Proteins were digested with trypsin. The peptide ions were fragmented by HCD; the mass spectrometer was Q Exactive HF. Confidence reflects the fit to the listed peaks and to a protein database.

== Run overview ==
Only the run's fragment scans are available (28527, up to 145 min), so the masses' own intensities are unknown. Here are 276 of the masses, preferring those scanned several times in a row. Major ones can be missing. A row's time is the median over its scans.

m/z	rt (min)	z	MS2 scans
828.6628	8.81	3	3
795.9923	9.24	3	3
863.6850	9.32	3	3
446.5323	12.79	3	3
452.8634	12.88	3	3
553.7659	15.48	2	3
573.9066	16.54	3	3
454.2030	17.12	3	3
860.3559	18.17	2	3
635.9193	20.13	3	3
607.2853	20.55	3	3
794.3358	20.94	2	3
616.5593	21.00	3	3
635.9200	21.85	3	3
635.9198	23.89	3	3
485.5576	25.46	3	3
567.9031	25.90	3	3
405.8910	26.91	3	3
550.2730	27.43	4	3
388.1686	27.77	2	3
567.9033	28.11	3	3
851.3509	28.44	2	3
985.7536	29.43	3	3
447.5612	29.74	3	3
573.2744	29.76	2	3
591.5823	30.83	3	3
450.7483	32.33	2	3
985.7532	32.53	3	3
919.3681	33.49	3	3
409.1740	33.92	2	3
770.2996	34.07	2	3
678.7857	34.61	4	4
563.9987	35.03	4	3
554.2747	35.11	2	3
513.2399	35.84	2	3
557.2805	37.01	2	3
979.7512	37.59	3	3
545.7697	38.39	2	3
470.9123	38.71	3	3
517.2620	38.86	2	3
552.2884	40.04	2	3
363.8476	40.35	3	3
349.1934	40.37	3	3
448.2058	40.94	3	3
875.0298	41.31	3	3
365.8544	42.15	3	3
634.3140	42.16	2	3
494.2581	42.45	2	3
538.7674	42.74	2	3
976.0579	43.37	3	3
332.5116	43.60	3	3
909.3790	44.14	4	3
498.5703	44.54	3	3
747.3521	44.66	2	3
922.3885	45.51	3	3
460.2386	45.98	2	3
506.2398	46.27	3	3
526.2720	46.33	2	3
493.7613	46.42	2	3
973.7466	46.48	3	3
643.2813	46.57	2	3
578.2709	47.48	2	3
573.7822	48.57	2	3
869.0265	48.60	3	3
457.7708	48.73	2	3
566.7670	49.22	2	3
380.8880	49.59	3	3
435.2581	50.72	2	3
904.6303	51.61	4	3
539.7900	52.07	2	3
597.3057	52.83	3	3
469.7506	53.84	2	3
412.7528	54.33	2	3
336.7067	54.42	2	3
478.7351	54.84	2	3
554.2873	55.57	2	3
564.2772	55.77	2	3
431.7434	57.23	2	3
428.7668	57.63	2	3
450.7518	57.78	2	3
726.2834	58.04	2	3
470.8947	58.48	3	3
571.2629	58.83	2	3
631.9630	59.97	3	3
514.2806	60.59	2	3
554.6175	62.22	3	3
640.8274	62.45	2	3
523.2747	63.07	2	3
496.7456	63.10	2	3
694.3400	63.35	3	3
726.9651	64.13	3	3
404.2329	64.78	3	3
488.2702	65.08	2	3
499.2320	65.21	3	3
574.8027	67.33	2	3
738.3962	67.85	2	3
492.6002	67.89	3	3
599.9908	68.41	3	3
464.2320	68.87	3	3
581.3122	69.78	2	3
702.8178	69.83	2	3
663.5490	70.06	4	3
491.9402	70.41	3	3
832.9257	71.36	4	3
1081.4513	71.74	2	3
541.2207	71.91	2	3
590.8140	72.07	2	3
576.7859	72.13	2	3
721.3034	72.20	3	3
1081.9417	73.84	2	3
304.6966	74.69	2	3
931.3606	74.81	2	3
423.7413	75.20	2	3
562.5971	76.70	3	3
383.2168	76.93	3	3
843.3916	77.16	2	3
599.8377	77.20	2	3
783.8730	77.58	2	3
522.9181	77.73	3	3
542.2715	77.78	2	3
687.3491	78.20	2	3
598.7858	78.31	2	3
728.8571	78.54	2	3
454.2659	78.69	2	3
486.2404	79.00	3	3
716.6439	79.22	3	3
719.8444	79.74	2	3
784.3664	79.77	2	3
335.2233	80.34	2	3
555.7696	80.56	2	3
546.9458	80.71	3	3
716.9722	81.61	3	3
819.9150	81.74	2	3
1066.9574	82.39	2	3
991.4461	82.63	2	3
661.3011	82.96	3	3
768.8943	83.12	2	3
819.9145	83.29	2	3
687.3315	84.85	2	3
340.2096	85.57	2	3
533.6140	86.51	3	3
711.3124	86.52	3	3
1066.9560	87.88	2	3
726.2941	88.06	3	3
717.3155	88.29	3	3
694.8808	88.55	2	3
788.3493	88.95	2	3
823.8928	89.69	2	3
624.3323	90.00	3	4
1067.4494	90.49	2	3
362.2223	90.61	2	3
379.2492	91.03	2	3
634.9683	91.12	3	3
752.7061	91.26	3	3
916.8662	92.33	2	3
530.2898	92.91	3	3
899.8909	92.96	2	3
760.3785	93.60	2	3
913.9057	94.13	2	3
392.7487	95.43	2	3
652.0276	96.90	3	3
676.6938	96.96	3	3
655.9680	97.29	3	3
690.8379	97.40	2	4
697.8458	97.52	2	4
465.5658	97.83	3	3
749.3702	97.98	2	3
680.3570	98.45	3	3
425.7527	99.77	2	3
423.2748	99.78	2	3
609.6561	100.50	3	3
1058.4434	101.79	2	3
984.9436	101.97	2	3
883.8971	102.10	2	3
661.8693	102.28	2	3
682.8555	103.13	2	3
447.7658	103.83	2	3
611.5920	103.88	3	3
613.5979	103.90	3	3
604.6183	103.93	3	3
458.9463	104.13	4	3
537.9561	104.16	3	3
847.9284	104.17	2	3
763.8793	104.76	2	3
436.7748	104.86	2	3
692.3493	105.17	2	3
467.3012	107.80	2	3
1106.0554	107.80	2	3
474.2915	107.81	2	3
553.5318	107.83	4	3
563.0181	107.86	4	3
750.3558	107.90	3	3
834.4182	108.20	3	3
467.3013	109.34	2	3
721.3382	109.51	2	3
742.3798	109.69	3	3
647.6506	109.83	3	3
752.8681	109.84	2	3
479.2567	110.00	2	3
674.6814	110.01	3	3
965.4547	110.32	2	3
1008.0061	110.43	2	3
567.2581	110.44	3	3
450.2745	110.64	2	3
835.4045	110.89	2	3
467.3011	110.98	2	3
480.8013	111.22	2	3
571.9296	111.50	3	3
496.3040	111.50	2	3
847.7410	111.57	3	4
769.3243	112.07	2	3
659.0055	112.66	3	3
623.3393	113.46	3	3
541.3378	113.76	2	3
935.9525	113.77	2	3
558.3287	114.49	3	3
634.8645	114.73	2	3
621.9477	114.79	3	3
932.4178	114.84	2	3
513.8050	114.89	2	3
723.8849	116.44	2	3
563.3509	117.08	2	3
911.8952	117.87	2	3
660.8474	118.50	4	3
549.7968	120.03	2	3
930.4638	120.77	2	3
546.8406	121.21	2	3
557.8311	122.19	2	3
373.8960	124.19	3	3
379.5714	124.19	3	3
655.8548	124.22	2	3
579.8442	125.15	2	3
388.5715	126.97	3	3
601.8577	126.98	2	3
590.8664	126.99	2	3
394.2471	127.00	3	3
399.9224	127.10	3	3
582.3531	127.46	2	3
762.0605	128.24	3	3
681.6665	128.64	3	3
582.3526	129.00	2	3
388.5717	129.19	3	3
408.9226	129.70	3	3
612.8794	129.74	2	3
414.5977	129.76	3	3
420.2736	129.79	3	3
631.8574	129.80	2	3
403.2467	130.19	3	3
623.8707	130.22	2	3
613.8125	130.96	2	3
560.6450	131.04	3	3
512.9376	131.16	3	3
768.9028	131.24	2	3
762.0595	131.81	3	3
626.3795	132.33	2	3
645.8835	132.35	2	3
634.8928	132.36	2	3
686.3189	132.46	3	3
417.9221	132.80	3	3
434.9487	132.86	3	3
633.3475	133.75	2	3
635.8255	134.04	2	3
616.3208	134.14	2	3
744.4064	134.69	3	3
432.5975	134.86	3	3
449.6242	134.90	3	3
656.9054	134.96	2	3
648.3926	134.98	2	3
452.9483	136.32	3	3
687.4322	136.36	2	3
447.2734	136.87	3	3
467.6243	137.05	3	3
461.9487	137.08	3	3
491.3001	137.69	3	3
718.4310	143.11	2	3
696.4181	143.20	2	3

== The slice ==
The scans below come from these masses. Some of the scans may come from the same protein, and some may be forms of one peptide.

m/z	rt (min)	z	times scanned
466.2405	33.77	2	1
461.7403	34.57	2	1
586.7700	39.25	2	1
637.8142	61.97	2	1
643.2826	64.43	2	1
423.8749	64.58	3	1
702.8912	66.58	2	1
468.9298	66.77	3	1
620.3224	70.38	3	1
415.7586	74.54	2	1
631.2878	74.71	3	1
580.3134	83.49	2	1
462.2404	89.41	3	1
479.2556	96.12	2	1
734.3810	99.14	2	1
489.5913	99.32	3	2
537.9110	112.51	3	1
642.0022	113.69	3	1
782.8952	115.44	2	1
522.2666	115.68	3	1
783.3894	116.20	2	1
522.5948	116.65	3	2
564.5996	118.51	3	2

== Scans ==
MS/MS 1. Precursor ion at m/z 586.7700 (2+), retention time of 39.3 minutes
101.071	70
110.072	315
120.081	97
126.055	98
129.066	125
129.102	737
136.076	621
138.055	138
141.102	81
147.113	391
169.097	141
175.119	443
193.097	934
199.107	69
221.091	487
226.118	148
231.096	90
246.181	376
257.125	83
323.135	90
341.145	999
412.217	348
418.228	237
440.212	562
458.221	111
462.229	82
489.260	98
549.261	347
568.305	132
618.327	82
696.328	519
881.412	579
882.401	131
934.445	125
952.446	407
Peak annotations: 175.119 y1 +R | 462.229 y4 +ASE | 549.261 y5 +S | 696.328 y6 +F | 881.412 y8 +GQ | 952.446 y9 +A | 221.091 b2 +GY | 193.097 a2 | 129.066 internal-AG | 257.125 internal-AGQ | 101.071 immonium Q | 120.081 immonium F | 136.076 immonium Y
Sequence: GYAGQFSASER - 95%

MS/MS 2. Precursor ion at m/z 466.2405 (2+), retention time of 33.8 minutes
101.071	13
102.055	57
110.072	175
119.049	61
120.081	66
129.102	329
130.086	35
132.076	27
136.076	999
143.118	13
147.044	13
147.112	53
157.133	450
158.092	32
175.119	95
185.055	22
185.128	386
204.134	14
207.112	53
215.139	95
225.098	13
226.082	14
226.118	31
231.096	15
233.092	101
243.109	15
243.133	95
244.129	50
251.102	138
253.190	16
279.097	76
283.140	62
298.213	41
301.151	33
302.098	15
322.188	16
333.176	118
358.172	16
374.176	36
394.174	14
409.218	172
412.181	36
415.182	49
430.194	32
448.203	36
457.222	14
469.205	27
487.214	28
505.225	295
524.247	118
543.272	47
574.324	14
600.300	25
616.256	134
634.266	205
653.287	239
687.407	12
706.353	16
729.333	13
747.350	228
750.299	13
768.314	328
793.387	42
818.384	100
Peak annotations: 333.176 y3 +KGE | 448.203 y4 +D | 505.225 y5 +G | 634.266 y6 +E | 747.350 y7 +L | 374.176 y7^2 | 818.384 y8 +A | 185.128 b2 +LA | 298.213 b3 +L | 430.194 y4-H2O | 487.214 y5-H2O | 616.256 y6-H2O | 729.333 y7-H2O | 157.133 a2 | 301.151 internal-GDK | 302.098 internal-EGD | 358.172 internal-GDKG | 415.182 internal-LEGD | 102.055 immonium E
Sequence: LALEGDKGE - 99%

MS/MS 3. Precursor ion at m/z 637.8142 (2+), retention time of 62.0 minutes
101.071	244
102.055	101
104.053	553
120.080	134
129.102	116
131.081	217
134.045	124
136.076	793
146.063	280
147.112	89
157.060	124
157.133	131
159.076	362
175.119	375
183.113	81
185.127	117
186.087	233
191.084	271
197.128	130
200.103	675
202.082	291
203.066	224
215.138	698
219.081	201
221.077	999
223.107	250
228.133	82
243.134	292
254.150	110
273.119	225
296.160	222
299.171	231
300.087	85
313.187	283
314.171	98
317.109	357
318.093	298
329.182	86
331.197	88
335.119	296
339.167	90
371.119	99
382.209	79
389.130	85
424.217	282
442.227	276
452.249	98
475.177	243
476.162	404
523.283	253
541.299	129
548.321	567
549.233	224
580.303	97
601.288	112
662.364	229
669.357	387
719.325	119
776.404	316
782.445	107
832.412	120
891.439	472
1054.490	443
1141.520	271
Peak annotations: 134.045 y1 +D | 221.077 y2 +S | 335.119 y3 +N | 243.134 b2 +EI | 314.171 b3 +A | 442.227 b4 +Q | 541.299 b5 +V | 669.357 b7 +GA | 782.445 b8 +I | 203.066 y2-H2O | 317.109 y3-H2O | 318.093 y3-NH3 | 389.130 y4-NH3 | 475.177 y5-H2O | 476.162 y5-NH3 | 296.160 b3-H2O | 424.217 b4-H2O | 523.283 b5-H2O | 580.303 b6-H2O | 102.055 a1 | 215.138 a2 | 228.133 internal-VGA | 273.119 internal-SAN | 299.171 internal-AQV | 313.187 internal-IAQ | 329.182 internal-GAIS | 101.071 immonium Q
Sequence: EIAQVGAISANSD - 99%

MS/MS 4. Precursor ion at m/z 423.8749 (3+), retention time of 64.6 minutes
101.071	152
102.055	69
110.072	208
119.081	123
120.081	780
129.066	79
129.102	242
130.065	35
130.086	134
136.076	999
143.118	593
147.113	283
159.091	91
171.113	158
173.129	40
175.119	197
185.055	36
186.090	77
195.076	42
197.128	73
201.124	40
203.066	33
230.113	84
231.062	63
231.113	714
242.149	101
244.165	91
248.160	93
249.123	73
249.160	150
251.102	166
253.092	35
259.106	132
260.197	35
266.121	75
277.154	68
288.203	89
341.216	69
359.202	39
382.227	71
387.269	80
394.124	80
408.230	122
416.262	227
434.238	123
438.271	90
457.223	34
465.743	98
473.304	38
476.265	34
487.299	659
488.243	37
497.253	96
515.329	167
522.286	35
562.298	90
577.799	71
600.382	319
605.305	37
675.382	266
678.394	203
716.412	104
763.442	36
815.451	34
Peak annotations: 147.113 y1 +K | 244.165 y2 +P | 487.299 y4 +SR | 600.382 y5 +I | 763.442 y6 +Y | 382.227 y6^2 | 497.253 y8^2 +DD | 129.102 y1-H2O | 130.086 y1-NH3 | 488.243 y8-H2O^2 | 259.106 b2-H2O | 102.055 a1 | 249.123 a2 | 394.124 internal-DDY | 120.081 immonium F | 136.076 immonium Y
Sequence: EFDDYISRPK - 99%

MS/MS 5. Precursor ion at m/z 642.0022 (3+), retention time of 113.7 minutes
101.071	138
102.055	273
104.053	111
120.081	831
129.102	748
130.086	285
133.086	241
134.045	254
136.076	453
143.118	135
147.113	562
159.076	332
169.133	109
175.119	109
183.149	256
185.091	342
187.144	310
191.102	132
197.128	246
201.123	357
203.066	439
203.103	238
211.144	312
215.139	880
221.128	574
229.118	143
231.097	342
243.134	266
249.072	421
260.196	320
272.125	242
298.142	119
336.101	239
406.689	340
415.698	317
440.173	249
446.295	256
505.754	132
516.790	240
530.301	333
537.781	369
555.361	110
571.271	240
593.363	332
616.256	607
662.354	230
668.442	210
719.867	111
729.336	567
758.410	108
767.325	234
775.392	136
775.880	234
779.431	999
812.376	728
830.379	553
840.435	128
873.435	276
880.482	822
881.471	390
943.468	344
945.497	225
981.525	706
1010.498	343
Peak annotations: 147.113 y1 +K | 260.196 y2 +L | 446.295 y4 +SV | 593.363 y5 +F | 779.431 y7 +GE | 880.482 y8 +T | 981.525 y9 +T | 616.256 b5 | 729.336 b6 +I | 830.379 b7 +T | 415.698 b7^2 | 943.468 b8 +L | 129.102 y1-H2O | 130.086 y1-NH3 | 215.139 y4-NH3^2 | 775.392 y14-NH3^2 | 812.376 b7-H2O | 406.689 b7-H2O^2 | 159.076 internal-TG | 185.091 internal-TT-H2O | 203.103 internal-TT | 243.134 internal-EI | 102.055 immonium E | 120.081 immonium F
Sequence: KNDEEITLTTGEFSVLK - 99%

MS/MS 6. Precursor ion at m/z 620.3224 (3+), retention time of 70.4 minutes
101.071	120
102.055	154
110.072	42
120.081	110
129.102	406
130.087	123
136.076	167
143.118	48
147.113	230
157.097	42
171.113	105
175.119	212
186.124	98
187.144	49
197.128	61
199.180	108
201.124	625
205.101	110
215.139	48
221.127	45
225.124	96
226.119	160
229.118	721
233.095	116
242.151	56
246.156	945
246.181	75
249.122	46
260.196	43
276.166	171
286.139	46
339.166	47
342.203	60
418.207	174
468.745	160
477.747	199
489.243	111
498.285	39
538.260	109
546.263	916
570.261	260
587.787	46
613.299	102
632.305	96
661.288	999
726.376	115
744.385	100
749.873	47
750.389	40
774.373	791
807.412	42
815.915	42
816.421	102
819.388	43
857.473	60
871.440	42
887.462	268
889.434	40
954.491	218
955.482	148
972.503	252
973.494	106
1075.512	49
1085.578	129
Peak annotations: 175.119 y1 +R | 246.156 y2 +A | 418.207 y4 +GD | 489.243 y5 +A | 546.263 y6 +G | 661.288 y7 +D | 774.373 y8 +I | 887.462 y9 +I | 815.915 y16^2 | 229.118 b2 +VE | 342.203 b3 +I | 871.440 b8 | 972.503 b9 +T | 1085.578 b10 +I | 807.412 b16^2 | 750.389 y15-H2O^2 | 954.491 b9-H2O | 955.482 b9-NH3 | 477.747 b9-H2O^2 | 201.124 a2 | 143.118 internal-IG-CO | 171.113 internal-IG | 186.124 internal-GK | 187.144 internal-TI-CO | 197.128 internal-TI-H2O | 215.139 internal-TI | 286.139 internal-IDG | 102.055 immonium E
Sequence: VEIGKENTTIIDGAGDAR - 99%

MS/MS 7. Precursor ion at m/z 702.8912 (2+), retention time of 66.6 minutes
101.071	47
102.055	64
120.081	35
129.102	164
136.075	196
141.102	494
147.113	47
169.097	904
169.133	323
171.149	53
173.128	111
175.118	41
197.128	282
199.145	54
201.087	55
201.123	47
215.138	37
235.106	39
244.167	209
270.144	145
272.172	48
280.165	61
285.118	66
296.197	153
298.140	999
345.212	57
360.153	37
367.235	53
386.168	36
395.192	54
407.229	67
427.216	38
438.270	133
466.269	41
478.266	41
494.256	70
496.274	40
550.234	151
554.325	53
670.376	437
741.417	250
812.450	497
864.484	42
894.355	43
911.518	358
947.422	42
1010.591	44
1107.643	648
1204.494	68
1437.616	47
Peak annotations: 147.113 y1 +K | 244.167 y2 +P | 345.212 y3 +T | 670.376 y6 +PVE | 741.417 y7 +A | 812.450 y8 +A | 911.518 y9 +V | 1010.591 y10 +V | 1107.643 y11 +P | 554.325 y11^2 | 169.097 b2 +PA | 298.140 b3 +E | 395.192 b4 +P | 494.256 b5 +V | 129.102 y1-H2O | 141.102 a2 | 270.144 a3 | 466.269 a5 | 169.133 internal-PV-CO | 171.149 internal-VV-CO | 197.128 internal-PV | 199.145 internal-VV | 201.087 internal-AE | 296.197 internal-PVV | 367.235 internal-PVVA | 427.216 internal-PVET | 438.270 internal-PVVAA | 102.055 immonium E
Sequence: PAEPVVAAPVETPK - 99%

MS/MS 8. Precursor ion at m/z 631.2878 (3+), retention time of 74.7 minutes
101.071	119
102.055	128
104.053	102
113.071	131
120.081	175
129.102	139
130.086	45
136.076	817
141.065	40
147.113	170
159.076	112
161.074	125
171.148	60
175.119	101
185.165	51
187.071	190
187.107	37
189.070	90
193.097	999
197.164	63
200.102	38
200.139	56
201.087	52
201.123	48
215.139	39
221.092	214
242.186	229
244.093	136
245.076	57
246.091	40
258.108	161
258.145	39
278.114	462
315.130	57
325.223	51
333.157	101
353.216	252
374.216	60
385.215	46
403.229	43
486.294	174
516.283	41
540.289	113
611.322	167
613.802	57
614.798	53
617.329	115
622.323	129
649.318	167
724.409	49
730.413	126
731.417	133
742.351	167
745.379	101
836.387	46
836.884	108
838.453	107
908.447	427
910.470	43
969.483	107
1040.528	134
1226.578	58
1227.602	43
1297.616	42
Peak annotations: 147.113 y1 +K | 403.229 y3 +QQ | 540.289 y4 +H | 611.322 y5 +A | 724.409 y6 +I | 838.453 y7 +N | 969.483 y8 +M | 1040.528 y9 +A | 1226.578 y11 +GE | 613.802 y11^2 | 1297.616 y12 +A | 649.318 y12^2 | 742.351 y14^2 +GE | 836.387 y16^2 +GM | 221.092 b2 +GY | 278.114 b3 +G | 129.102 y1-H2O | 130.086 y1-NH3 | 258.145 y2-NH3 | 193.097 a2 | 159.076 internal-GE-CO | 161.074 internal-GM-CO | 187.071 internal-GE | 189.070 internal-GM | 201.087 internal-EA | 246.091 internal-MN | 258.108 internal-GEA | 315.130 internal-GEAG | 101.071 immonium Q | 102.055 immonium E | 104.053 immonium M | 136.076 immonium Y
Sequence: GYGMGEAGEAMNIAHQQK - 99%

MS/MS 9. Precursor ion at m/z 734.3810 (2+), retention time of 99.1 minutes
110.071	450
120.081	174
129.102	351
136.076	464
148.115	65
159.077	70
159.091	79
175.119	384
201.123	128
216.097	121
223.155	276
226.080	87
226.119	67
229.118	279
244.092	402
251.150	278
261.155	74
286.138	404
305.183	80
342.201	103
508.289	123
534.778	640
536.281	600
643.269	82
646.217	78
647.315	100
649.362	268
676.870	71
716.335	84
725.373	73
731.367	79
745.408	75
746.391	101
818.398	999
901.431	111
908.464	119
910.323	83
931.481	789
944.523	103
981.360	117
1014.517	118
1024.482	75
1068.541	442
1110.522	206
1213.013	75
Peak annotations: 175.119 y1 +R | 731.367 y6 | 818.398 y7 +S | 931.481 y8 +I | 1068.541 y9 +H | 534.778 y9^2 | 286.138 b3 +DGL | 536.281 b5 +LH | 649.362 b6 +I | 508.289 a5 | 725.373 parent-NH3^2 | 201.123 internal-IS | 216.097 internal-NE-CO | 223.155 internal-LH-CO | 226.080 internal-NE-H2O | 244.092 internal-NE | 251.150 internal-LH | 110.071 immonium H
Sequence: DGLLHISEIANER with an M+1 precursor - 90%

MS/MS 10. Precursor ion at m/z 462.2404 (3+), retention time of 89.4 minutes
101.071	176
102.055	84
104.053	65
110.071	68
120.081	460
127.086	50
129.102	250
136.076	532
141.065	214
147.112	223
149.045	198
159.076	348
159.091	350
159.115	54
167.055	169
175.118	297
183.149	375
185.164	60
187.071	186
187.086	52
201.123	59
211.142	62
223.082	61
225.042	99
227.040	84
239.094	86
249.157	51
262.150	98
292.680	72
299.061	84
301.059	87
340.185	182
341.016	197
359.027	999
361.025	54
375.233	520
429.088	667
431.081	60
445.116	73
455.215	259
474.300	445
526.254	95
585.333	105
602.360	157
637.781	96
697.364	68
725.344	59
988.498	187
Peak annotations: 175.118 y1 +R | 262.150 y2 +S | 375.233 y3 +I | 474.300 y4 +V | 602.360 y5 +Q | 988.498 y9 | 187.071 b2 +GE | 526.254 b5 +PIE | 585.333 y5-NH3 | 292.680 y5-H2O^2 | 159.076 a2 | 340.185 internal-EPI | 455.215 internal-PIED | 101.071 immonium Q | 102.055 immonium E
Sequence: GEPIEDAAQVISR - 99%

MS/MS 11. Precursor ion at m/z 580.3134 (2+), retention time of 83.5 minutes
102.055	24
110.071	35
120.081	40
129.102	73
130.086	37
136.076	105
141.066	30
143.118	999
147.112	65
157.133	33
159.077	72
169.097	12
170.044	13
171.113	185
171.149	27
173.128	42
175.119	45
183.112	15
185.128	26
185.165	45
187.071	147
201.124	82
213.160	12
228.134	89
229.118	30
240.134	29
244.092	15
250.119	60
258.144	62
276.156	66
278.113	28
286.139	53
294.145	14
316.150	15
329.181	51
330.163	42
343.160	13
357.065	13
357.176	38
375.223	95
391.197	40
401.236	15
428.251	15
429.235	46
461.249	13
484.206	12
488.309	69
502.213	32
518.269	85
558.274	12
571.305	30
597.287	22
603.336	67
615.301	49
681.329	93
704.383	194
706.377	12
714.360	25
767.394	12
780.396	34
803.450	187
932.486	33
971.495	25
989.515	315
Peak annotations: 147.112 y1 +K | 276.156 y2 +E | 375.223 y3 +V | 488.309 y4 +I | 603.336 y5 +D | 704.383 y6 +T | 803.450 y7 +V | 932.486 y8 +E | 989.515 y9 +G | 171.113 b2 +GI | 228.134 b3 +G | 357.176 b4 +E | 129.102 y1-H2O | 130.086 y1-NH3 | 258.144 y2-H2O | 971.495 y9-H2O | 767.394 b8-H2O | 143.118 a2 | 329.181 a4 | 571.305 parent-H2O^2 | 159.077 internal-GE-CO | 173.128 internal-VT-CO | 183.112 internal-VT-H2O | 185.165 internal-IV-CO | 187.071 internal-GE | 201.124 internal-VT | 213.160 internal-IV | 229.118 internal-EV | 286.139 internal-GEV | 316.150 internal-VTD | 330.163 internal-EVT | 429.235 internal-VTDI | 102.055 immonium E
Sequence: GIGEVTDIVEK - 99%
Probably mixed in: NYILDQTNVYGSAQR [z=3] - 175.119 y1 | 278.113 b2 | 391.197 b3 | 461.249 y4 | 518.269 y5 | 681.329 y6 | 780.396 y7

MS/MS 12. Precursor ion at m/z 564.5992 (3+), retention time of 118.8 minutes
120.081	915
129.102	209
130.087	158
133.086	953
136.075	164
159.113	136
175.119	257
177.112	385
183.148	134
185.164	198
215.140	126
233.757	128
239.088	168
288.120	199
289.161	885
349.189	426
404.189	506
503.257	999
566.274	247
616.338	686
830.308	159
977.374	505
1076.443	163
Peak annotations: 175.119 y1 +R | 289.161 y3 +GG | 404.189 y4 +D | 503.257 y5 +V | 616.338 y6 +I | 830.308 b7 | 977.374 b8 +F | 1076.443 b9 +V | 120.081 immonium F | 136.075 immonium Y
Sequence: DGPEHMYFVIVDGGR - 99%

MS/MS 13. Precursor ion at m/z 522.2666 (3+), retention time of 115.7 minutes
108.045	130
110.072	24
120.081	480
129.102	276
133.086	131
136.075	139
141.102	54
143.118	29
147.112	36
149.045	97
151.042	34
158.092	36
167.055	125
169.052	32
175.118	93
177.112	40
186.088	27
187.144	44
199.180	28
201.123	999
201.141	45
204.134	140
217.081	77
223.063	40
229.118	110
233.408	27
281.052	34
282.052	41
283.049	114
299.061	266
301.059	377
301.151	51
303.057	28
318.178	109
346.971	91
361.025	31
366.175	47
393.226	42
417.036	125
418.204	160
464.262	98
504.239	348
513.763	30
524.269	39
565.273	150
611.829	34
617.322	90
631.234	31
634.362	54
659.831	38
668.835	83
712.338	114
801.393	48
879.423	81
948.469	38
Peak annotations: 147.112 y1 +K | 204.134 y2 +G | 318.178 y3 +N | 504.239 y5 +GE | 617.322 y6 +I | 879.423 y8 +DF | 668.835 y12^2 | 229.118 b2 +DL | 801.393 b7 | 948.469 b8 +F | 129.102 y1-H2O | 301.151 y3-NH3 | 659.831 y12-H2O^2 | 201.123 a2 | 217.081 internal-DT | 120.081 immonium F
Sequence: DLDTLKDFIGENGK - 99%

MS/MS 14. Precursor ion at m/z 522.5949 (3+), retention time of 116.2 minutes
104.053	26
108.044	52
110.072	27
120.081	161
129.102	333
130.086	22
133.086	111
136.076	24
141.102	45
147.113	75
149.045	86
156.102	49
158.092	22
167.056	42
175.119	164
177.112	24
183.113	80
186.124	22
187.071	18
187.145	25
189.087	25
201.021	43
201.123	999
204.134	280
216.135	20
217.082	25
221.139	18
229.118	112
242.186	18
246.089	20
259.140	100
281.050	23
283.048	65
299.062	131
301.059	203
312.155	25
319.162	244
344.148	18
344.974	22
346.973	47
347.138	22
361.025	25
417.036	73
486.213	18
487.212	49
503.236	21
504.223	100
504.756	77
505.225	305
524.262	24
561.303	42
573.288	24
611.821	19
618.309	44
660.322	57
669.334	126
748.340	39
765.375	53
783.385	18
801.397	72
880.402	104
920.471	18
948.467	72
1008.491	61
Compared with scan 13, the neutral mass is about 0.98 Da heavier. Shared peaks include that scan's b2, b7, b8, y1 and y2. Moved by the same mass, divided by the ion's charge: scan 13's y3 to 319.162, y5 to 505.225, y6 to 618.309, y8 to 880.402, y12^2 to 669.334.
Peak annotations: 147.113 y1 +K | 204.134 y2 +G | 319.162 y3 +N[Deamidated] | 505.225 y5 +GE | 618.309 y6 +I | 765.375 y7 +F | 880.402 y8 +D | 1008.491 y9 +K | 504.756 y9^2 | 611.821 y11^2 +TL | 669.334 y12^2 +D | 229.118 b2 +DL | 344.148 b3 +D | 801.397 b7 | 948.467 b8 +F | 129.102 y1-H2O | 130.086 y1-NH3 | 186.124 y2-H2O | 487.212 y5-H2O | 660.322 y12-H2O^2 | 783.385 b7-H2O | 201.123 a2 | 920.471 a8 | 187.071 internal-GE | 189.087 internal-DT-CO | 217.082 internal-DT | 242.186 internal-LK | 120.081 immonium F
Sequence: DLDTLKDFIGEN[Deamidated]GK - 99%

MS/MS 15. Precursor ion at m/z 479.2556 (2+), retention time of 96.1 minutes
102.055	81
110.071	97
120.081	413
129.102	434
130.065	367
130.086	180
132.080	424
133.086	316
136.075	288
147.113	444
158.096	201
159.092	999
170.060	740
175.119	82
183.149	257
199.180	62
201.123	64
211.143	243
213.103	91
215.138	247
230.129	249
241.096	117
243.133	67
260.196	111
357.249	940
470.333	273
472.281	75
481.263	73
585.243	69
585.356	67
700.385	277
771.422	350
Peak annotations: 147.113 y1 +K | 260.196 y2 +L | 357.249 y3 +P | 472.281 y4 +D | 585.356 y5 +L | 700.385 y6 +D | 771.422 y7 +A | 129.102 y1-H2O | 130.086 y1-NH3 | 230.129 a2 | 183.149 internal-PL-CO | 211.143 internal-PL | 159.092 immonium W
Sequence: WADLDPLK - 99%

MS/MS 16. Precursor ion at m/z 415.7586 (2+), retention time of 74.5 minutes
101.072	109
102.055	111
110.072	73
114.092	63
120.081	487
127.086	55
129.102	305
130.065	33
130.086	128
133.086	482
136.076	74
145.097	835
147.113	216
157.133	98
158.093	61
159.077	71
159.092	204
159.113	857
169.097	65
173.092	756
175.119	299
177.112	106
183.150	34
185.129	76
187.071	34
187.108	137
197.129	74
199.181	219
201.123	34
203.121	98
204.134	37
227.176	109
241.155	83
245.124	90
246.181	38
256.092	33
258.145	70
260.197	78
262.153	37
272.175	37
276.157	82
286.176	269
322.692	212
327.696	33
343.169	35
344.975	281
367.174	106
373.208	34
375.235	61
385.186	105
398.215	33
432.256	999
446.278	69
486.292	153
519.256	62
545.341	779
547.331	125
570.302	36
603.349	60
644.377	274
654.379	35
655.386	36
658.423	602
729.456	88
Peak annotations: 175.119 y1 +R | 262.153 y2 +S | 375.235 y3 +L | 432.256 y4 +G | 545.341 y5 +L | 658.423 y6 +L | 729.456 y7 +A | 173.092 b2 +TA | 286.176 b3 +L | 158.093 y1-NH3 | 245.124 y2-NH3 | 145.097 a2 | 157.133 internal-AL-CO | 185.129 internal-AL | 199.181 internal-LL-CO | 201.123 internal-LS | 227.176 internal-LL | 258.145 internal-GLS
Sequence: TALLGLSR - 99%

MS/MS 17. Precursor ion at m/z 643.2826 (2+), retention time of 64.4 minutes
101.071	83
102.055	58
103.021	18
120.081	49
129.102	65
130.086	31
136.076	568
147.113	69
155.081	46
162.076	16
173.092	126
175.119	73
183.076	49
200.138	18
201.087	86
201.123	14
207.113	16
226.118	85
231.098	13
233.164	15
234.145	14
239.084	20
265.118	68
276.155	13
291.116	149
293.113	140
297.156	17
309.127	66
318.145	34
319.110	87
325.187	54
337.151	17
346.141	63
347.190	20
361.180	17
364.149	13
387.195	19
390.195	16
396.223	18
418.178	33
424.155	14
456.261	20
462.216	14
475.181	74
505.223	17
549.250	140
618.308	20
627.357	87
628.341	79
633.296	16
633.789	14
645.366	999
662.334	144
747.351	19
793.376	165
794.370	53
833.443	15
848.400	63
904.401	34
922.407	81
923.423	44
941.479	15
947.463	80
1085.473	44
Peak annotations: nothing assigned
Sequence: no peptide assigned

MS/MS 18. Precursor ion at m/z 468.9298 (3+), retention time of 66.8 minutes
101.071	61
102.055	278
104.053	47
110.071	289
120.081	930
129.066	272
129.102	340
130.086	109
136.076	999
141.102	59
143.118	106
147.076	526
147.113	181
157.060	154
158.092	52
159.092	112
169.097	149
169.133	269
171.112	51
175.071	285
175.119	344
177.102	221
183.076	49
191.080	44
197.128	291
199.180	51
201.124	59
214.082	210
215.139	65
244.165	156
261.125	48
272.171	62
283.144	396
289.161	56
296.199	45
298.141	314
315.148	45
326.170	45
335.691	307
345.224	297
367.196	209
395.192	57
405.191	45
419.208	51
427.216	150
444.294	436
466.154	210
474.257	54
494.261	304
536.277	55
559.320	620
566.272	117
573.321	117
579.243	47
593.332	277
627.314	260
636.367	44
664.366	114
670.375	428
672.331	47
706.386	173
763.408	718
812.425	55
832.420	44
Same neutral mass as scan 7, in a different charge state and at about the same time. The peaks in common include scan 7's b2, b3, b4, b5, y1, y2 and y6.
Peak annotations: 147.113 y1 +K | 244.165 y2 +P | 474.257 y4 +ET | 573.321 y5 +V | 670.375 y6 +P | 335.691 y6^2 | 169.097 b2 +PA | 298.141 b3 +E | 395.192 b4 +P | 494.261 b5 +V | 593.332 b6 +V | 664.366 b7 +A | 129.102 y1-H2O | 130.086 y1-NH3 | 141.102 a2 | 367.196 a4 | 636.367 a7 | 296.199 internal-PVV | 326.170 internal-EPV | 427.216 internal-PVET | 102.055 immonium E
Sequence: PAEPVVAAPVETPK - 99%

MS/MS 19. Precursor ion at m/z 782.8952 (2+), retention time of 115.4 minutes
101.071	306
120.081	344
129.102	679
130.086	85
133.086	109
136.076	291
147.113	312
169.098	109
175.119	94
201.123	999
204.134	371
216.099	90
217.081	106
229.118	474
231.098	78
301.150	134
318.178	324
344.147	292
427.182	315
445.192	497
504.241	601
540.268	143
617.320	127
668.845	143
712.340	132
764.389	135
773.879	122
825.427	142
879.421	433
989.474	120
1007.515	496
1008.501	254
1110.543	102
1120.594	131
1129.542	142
Same neutral mass as scan 13, in a different charge state and at about the same time. Shared peaks include that scan's b2, y1, y2, y3, y5, y6, y8 and y12^2.
Peak annotations: 147.113 y1 +K | 204.134 y2 +G | 318.178 y3 +N | 504.241 y5 +GE | 617.320 y6 +I | 764.389 y7 +F | 879.421 y8 +D | 1007.515 y9 +K | 1120.594 y10 +L | 668.845 y12^2 +DT | 229.118 b2 +DL | 344.147 b3 +D | 445.192 b4 +T | 129.102 y1-H2O | 130.086 y1-NH3 | 301.150 y3-NH3 | 427.182 b4-H2O | 540.268 b5-H2O | 201.123 a2 | 217.081 internal-DT | 120.081 immonium F
Sequence: DLDTLKDFIGENGK - 99%

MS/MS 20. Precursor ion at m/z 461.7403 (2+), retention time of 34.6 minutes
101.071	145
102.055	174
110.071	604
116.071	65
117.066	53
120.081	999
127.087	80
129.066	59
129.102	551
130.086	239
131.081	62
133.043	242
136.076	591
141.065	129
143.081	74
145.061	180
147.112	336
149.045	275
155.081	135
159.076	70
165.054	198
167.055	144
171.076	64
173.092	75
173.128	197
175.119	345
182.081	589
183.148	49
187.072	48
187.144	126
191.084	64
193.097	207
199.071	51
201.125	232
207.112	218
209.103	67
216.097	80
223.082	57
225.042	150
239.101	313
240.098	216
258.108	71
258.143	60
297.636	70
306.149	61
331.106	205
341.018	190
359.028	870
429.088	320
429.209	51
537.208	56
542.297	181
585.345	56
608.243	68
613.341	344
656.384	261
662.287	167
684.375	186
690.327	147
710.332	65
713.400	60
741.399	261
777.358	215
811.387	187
Peak annotations: 182.081 y1 +Y | 239.101 y2 +G | 542.297 b5 | 613.341 b6 +A | 684.375 b7 +A | 741.399 b8 +G | 585.345 a6 | 656.384 a7 | 713.400 a8 | 136.076 immonium Y
Sequence: RNTGLAAGY - 95%

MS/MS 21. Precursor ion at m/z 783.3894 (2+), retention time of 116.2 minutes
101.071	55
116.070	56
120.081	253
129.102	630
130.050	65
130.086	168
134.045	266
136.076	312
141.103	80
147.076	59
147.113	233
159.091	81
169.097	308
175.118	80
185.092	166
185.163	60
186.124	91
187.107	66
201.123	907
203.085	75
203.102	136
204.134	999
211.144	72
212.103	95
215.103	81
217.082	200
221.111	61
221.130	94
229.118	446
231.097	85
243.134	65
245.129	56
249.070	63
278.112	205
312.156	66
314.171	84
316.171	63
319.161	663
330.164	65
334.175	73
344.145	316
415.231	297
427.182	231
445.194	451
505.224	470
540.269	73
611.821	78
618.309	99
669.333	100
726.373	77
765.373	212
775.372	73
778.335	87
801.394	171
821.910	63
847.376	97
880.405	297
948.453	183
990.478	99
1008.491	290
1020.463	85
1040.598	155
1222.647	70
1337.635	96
Same neutral mass as scan 14, in a different charge state and at about the same time. Shared peaks include that scan's y3, y5, y6, y7, y8, y9, y11^2 and y12^2.
Peak annotations: 147.113 y1 +K | 204.134 y2 +G | 319.161 y3 +N[Deamidated] | 505.224 y5 +GE | 618.309 y6 +I | 765.373 y7 +F | 880.405 y8 +D | 1008.491 y9 +K | 611.821 y11^2 +TL | 669.333 y12^2 +D | 229.118 b2 +DL | 344.145 b3 +D | 445.194 b4 +T | 801.394 b7 +LKD | 129.102 y1-H2O | 130.086 y1-NH3 | 186.124 y2-H2O | 187.107 y2-NH3 | 990.478 y9-H2O | 427.182 b4-H2O | 540.269 b5-H2O | 201.123 a2 | 217.082 internal-DT | 312.156 internal-LDT-H2O | 330.164 internal-LDT | 120.081 immonium F
Sequence: DLDTLKDFIGEN[Deamidated]GK - 99%

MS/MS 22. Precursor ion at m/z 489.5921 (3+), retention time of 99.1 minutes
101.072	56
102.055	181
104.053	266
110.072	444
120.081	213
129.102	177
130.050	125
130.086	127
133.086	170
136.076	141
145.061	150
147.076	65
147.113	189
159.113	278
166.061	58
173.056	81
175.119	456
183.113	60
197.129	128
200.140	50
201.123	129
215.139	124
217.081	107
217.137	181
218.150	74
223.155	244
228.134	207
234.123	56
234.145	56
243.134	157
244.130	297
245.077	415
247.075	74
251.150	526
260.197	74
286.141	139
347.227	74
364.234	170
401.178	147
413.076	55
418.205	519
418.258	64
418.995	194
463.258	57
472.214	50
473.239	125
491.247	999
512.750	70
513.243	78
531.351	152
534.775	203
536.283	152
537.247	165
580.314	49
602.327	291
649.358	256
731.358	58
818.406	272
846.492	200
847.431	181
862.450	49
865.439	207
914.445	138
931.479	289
Peak annotations: 175.119 y1 +R | 418.205 y3 +NE | 602.327 y5 +IA | 731.358 y6 +E | 818.406 y7 +S | 931.479 y8 +I | 534.775 y9^2 +H | 173.056 b2 +DG | 286.141 b3 +L | 536.283 b5 +LH | 649.358 b6 +I | 865.439 b8 +SE | 401.178 y3-NH3 | 472.214 y4-NH3 | 914.445 y8-NH3 | 847.431 b8-H2O | 145.061 a2 | 364.234 internal-LLH | 102.055 immonium E | 110.072 immonium H
Sequence: DGLLHISEIANER - 99%

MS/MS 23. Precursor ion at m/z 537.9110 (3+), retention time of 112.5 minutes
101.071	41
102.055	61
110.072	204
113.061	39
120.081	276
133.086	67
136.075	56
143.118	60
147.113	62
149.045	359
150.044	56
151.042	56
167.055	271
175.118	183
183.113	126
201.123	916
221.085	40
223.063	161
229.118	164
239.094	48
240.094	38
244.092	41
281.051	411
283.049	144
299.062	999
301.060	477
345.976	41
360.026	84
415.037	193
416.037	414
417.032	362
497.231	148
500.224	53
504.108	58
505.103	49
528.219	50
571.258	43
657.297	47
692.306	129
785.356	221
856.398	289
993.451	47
Peak annotations: 175.118 y1 +R | 785.356 y6 | 856.398 y7 +A | 993.451 y8 +H | 497.231 y8^2 | 692.306 y12^2 | 229.118 b2 +DL | 201.123 a2 | 244.092 internal-AGD | 110.072 immonium H | 120.081 immonium F | 136.075 immonium Y
Sequence: DLAGDFHAFYNADR - 90%

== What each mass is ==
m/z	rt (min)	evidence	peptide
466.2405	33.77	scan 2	LALEGDKGE
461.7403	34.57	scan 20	RNTGLAAGY
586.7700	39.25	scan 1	GYAGQFSASER
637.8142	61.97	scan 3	EIAQVGAISANSD
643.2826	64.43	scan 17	unlabelled
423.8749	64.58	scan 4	EFDDYISRPK
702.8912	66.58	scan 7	PAEPVVAAPVETPK
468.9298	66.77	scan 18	PAEPVVAAPVETPK
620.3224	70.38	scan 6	VEIGKENTTIIDGAGDAR
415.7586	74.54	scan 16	TALLGLSR
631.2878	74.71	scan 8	GYGMGEAGEAMNIAHQQK
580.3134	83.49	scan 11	GIGEVTDIVEK
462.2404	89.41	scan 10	GEPIEDAAQVISR
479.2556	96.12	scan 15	WADLDPLK
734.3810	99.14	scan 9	DGLLHISEIANER with an M+1 precursor
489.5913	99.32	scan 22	DGLLHISEIANER
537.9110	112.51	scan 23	DLAGDFHAFYNADR
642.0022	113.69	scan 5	KNDEEITLTTGEFSVLK
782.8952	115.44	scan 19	DLDTLKDFIGENGK
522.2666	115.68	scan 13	DLDTLKDFIGENGK
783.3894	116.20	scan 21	DLDTLKDFIGEN[Deamidated]GK
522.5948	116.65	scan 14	DLDTLKDFIGEN[Deamidated]GK
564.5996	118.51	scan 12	DGPEHMYFVIVDGGR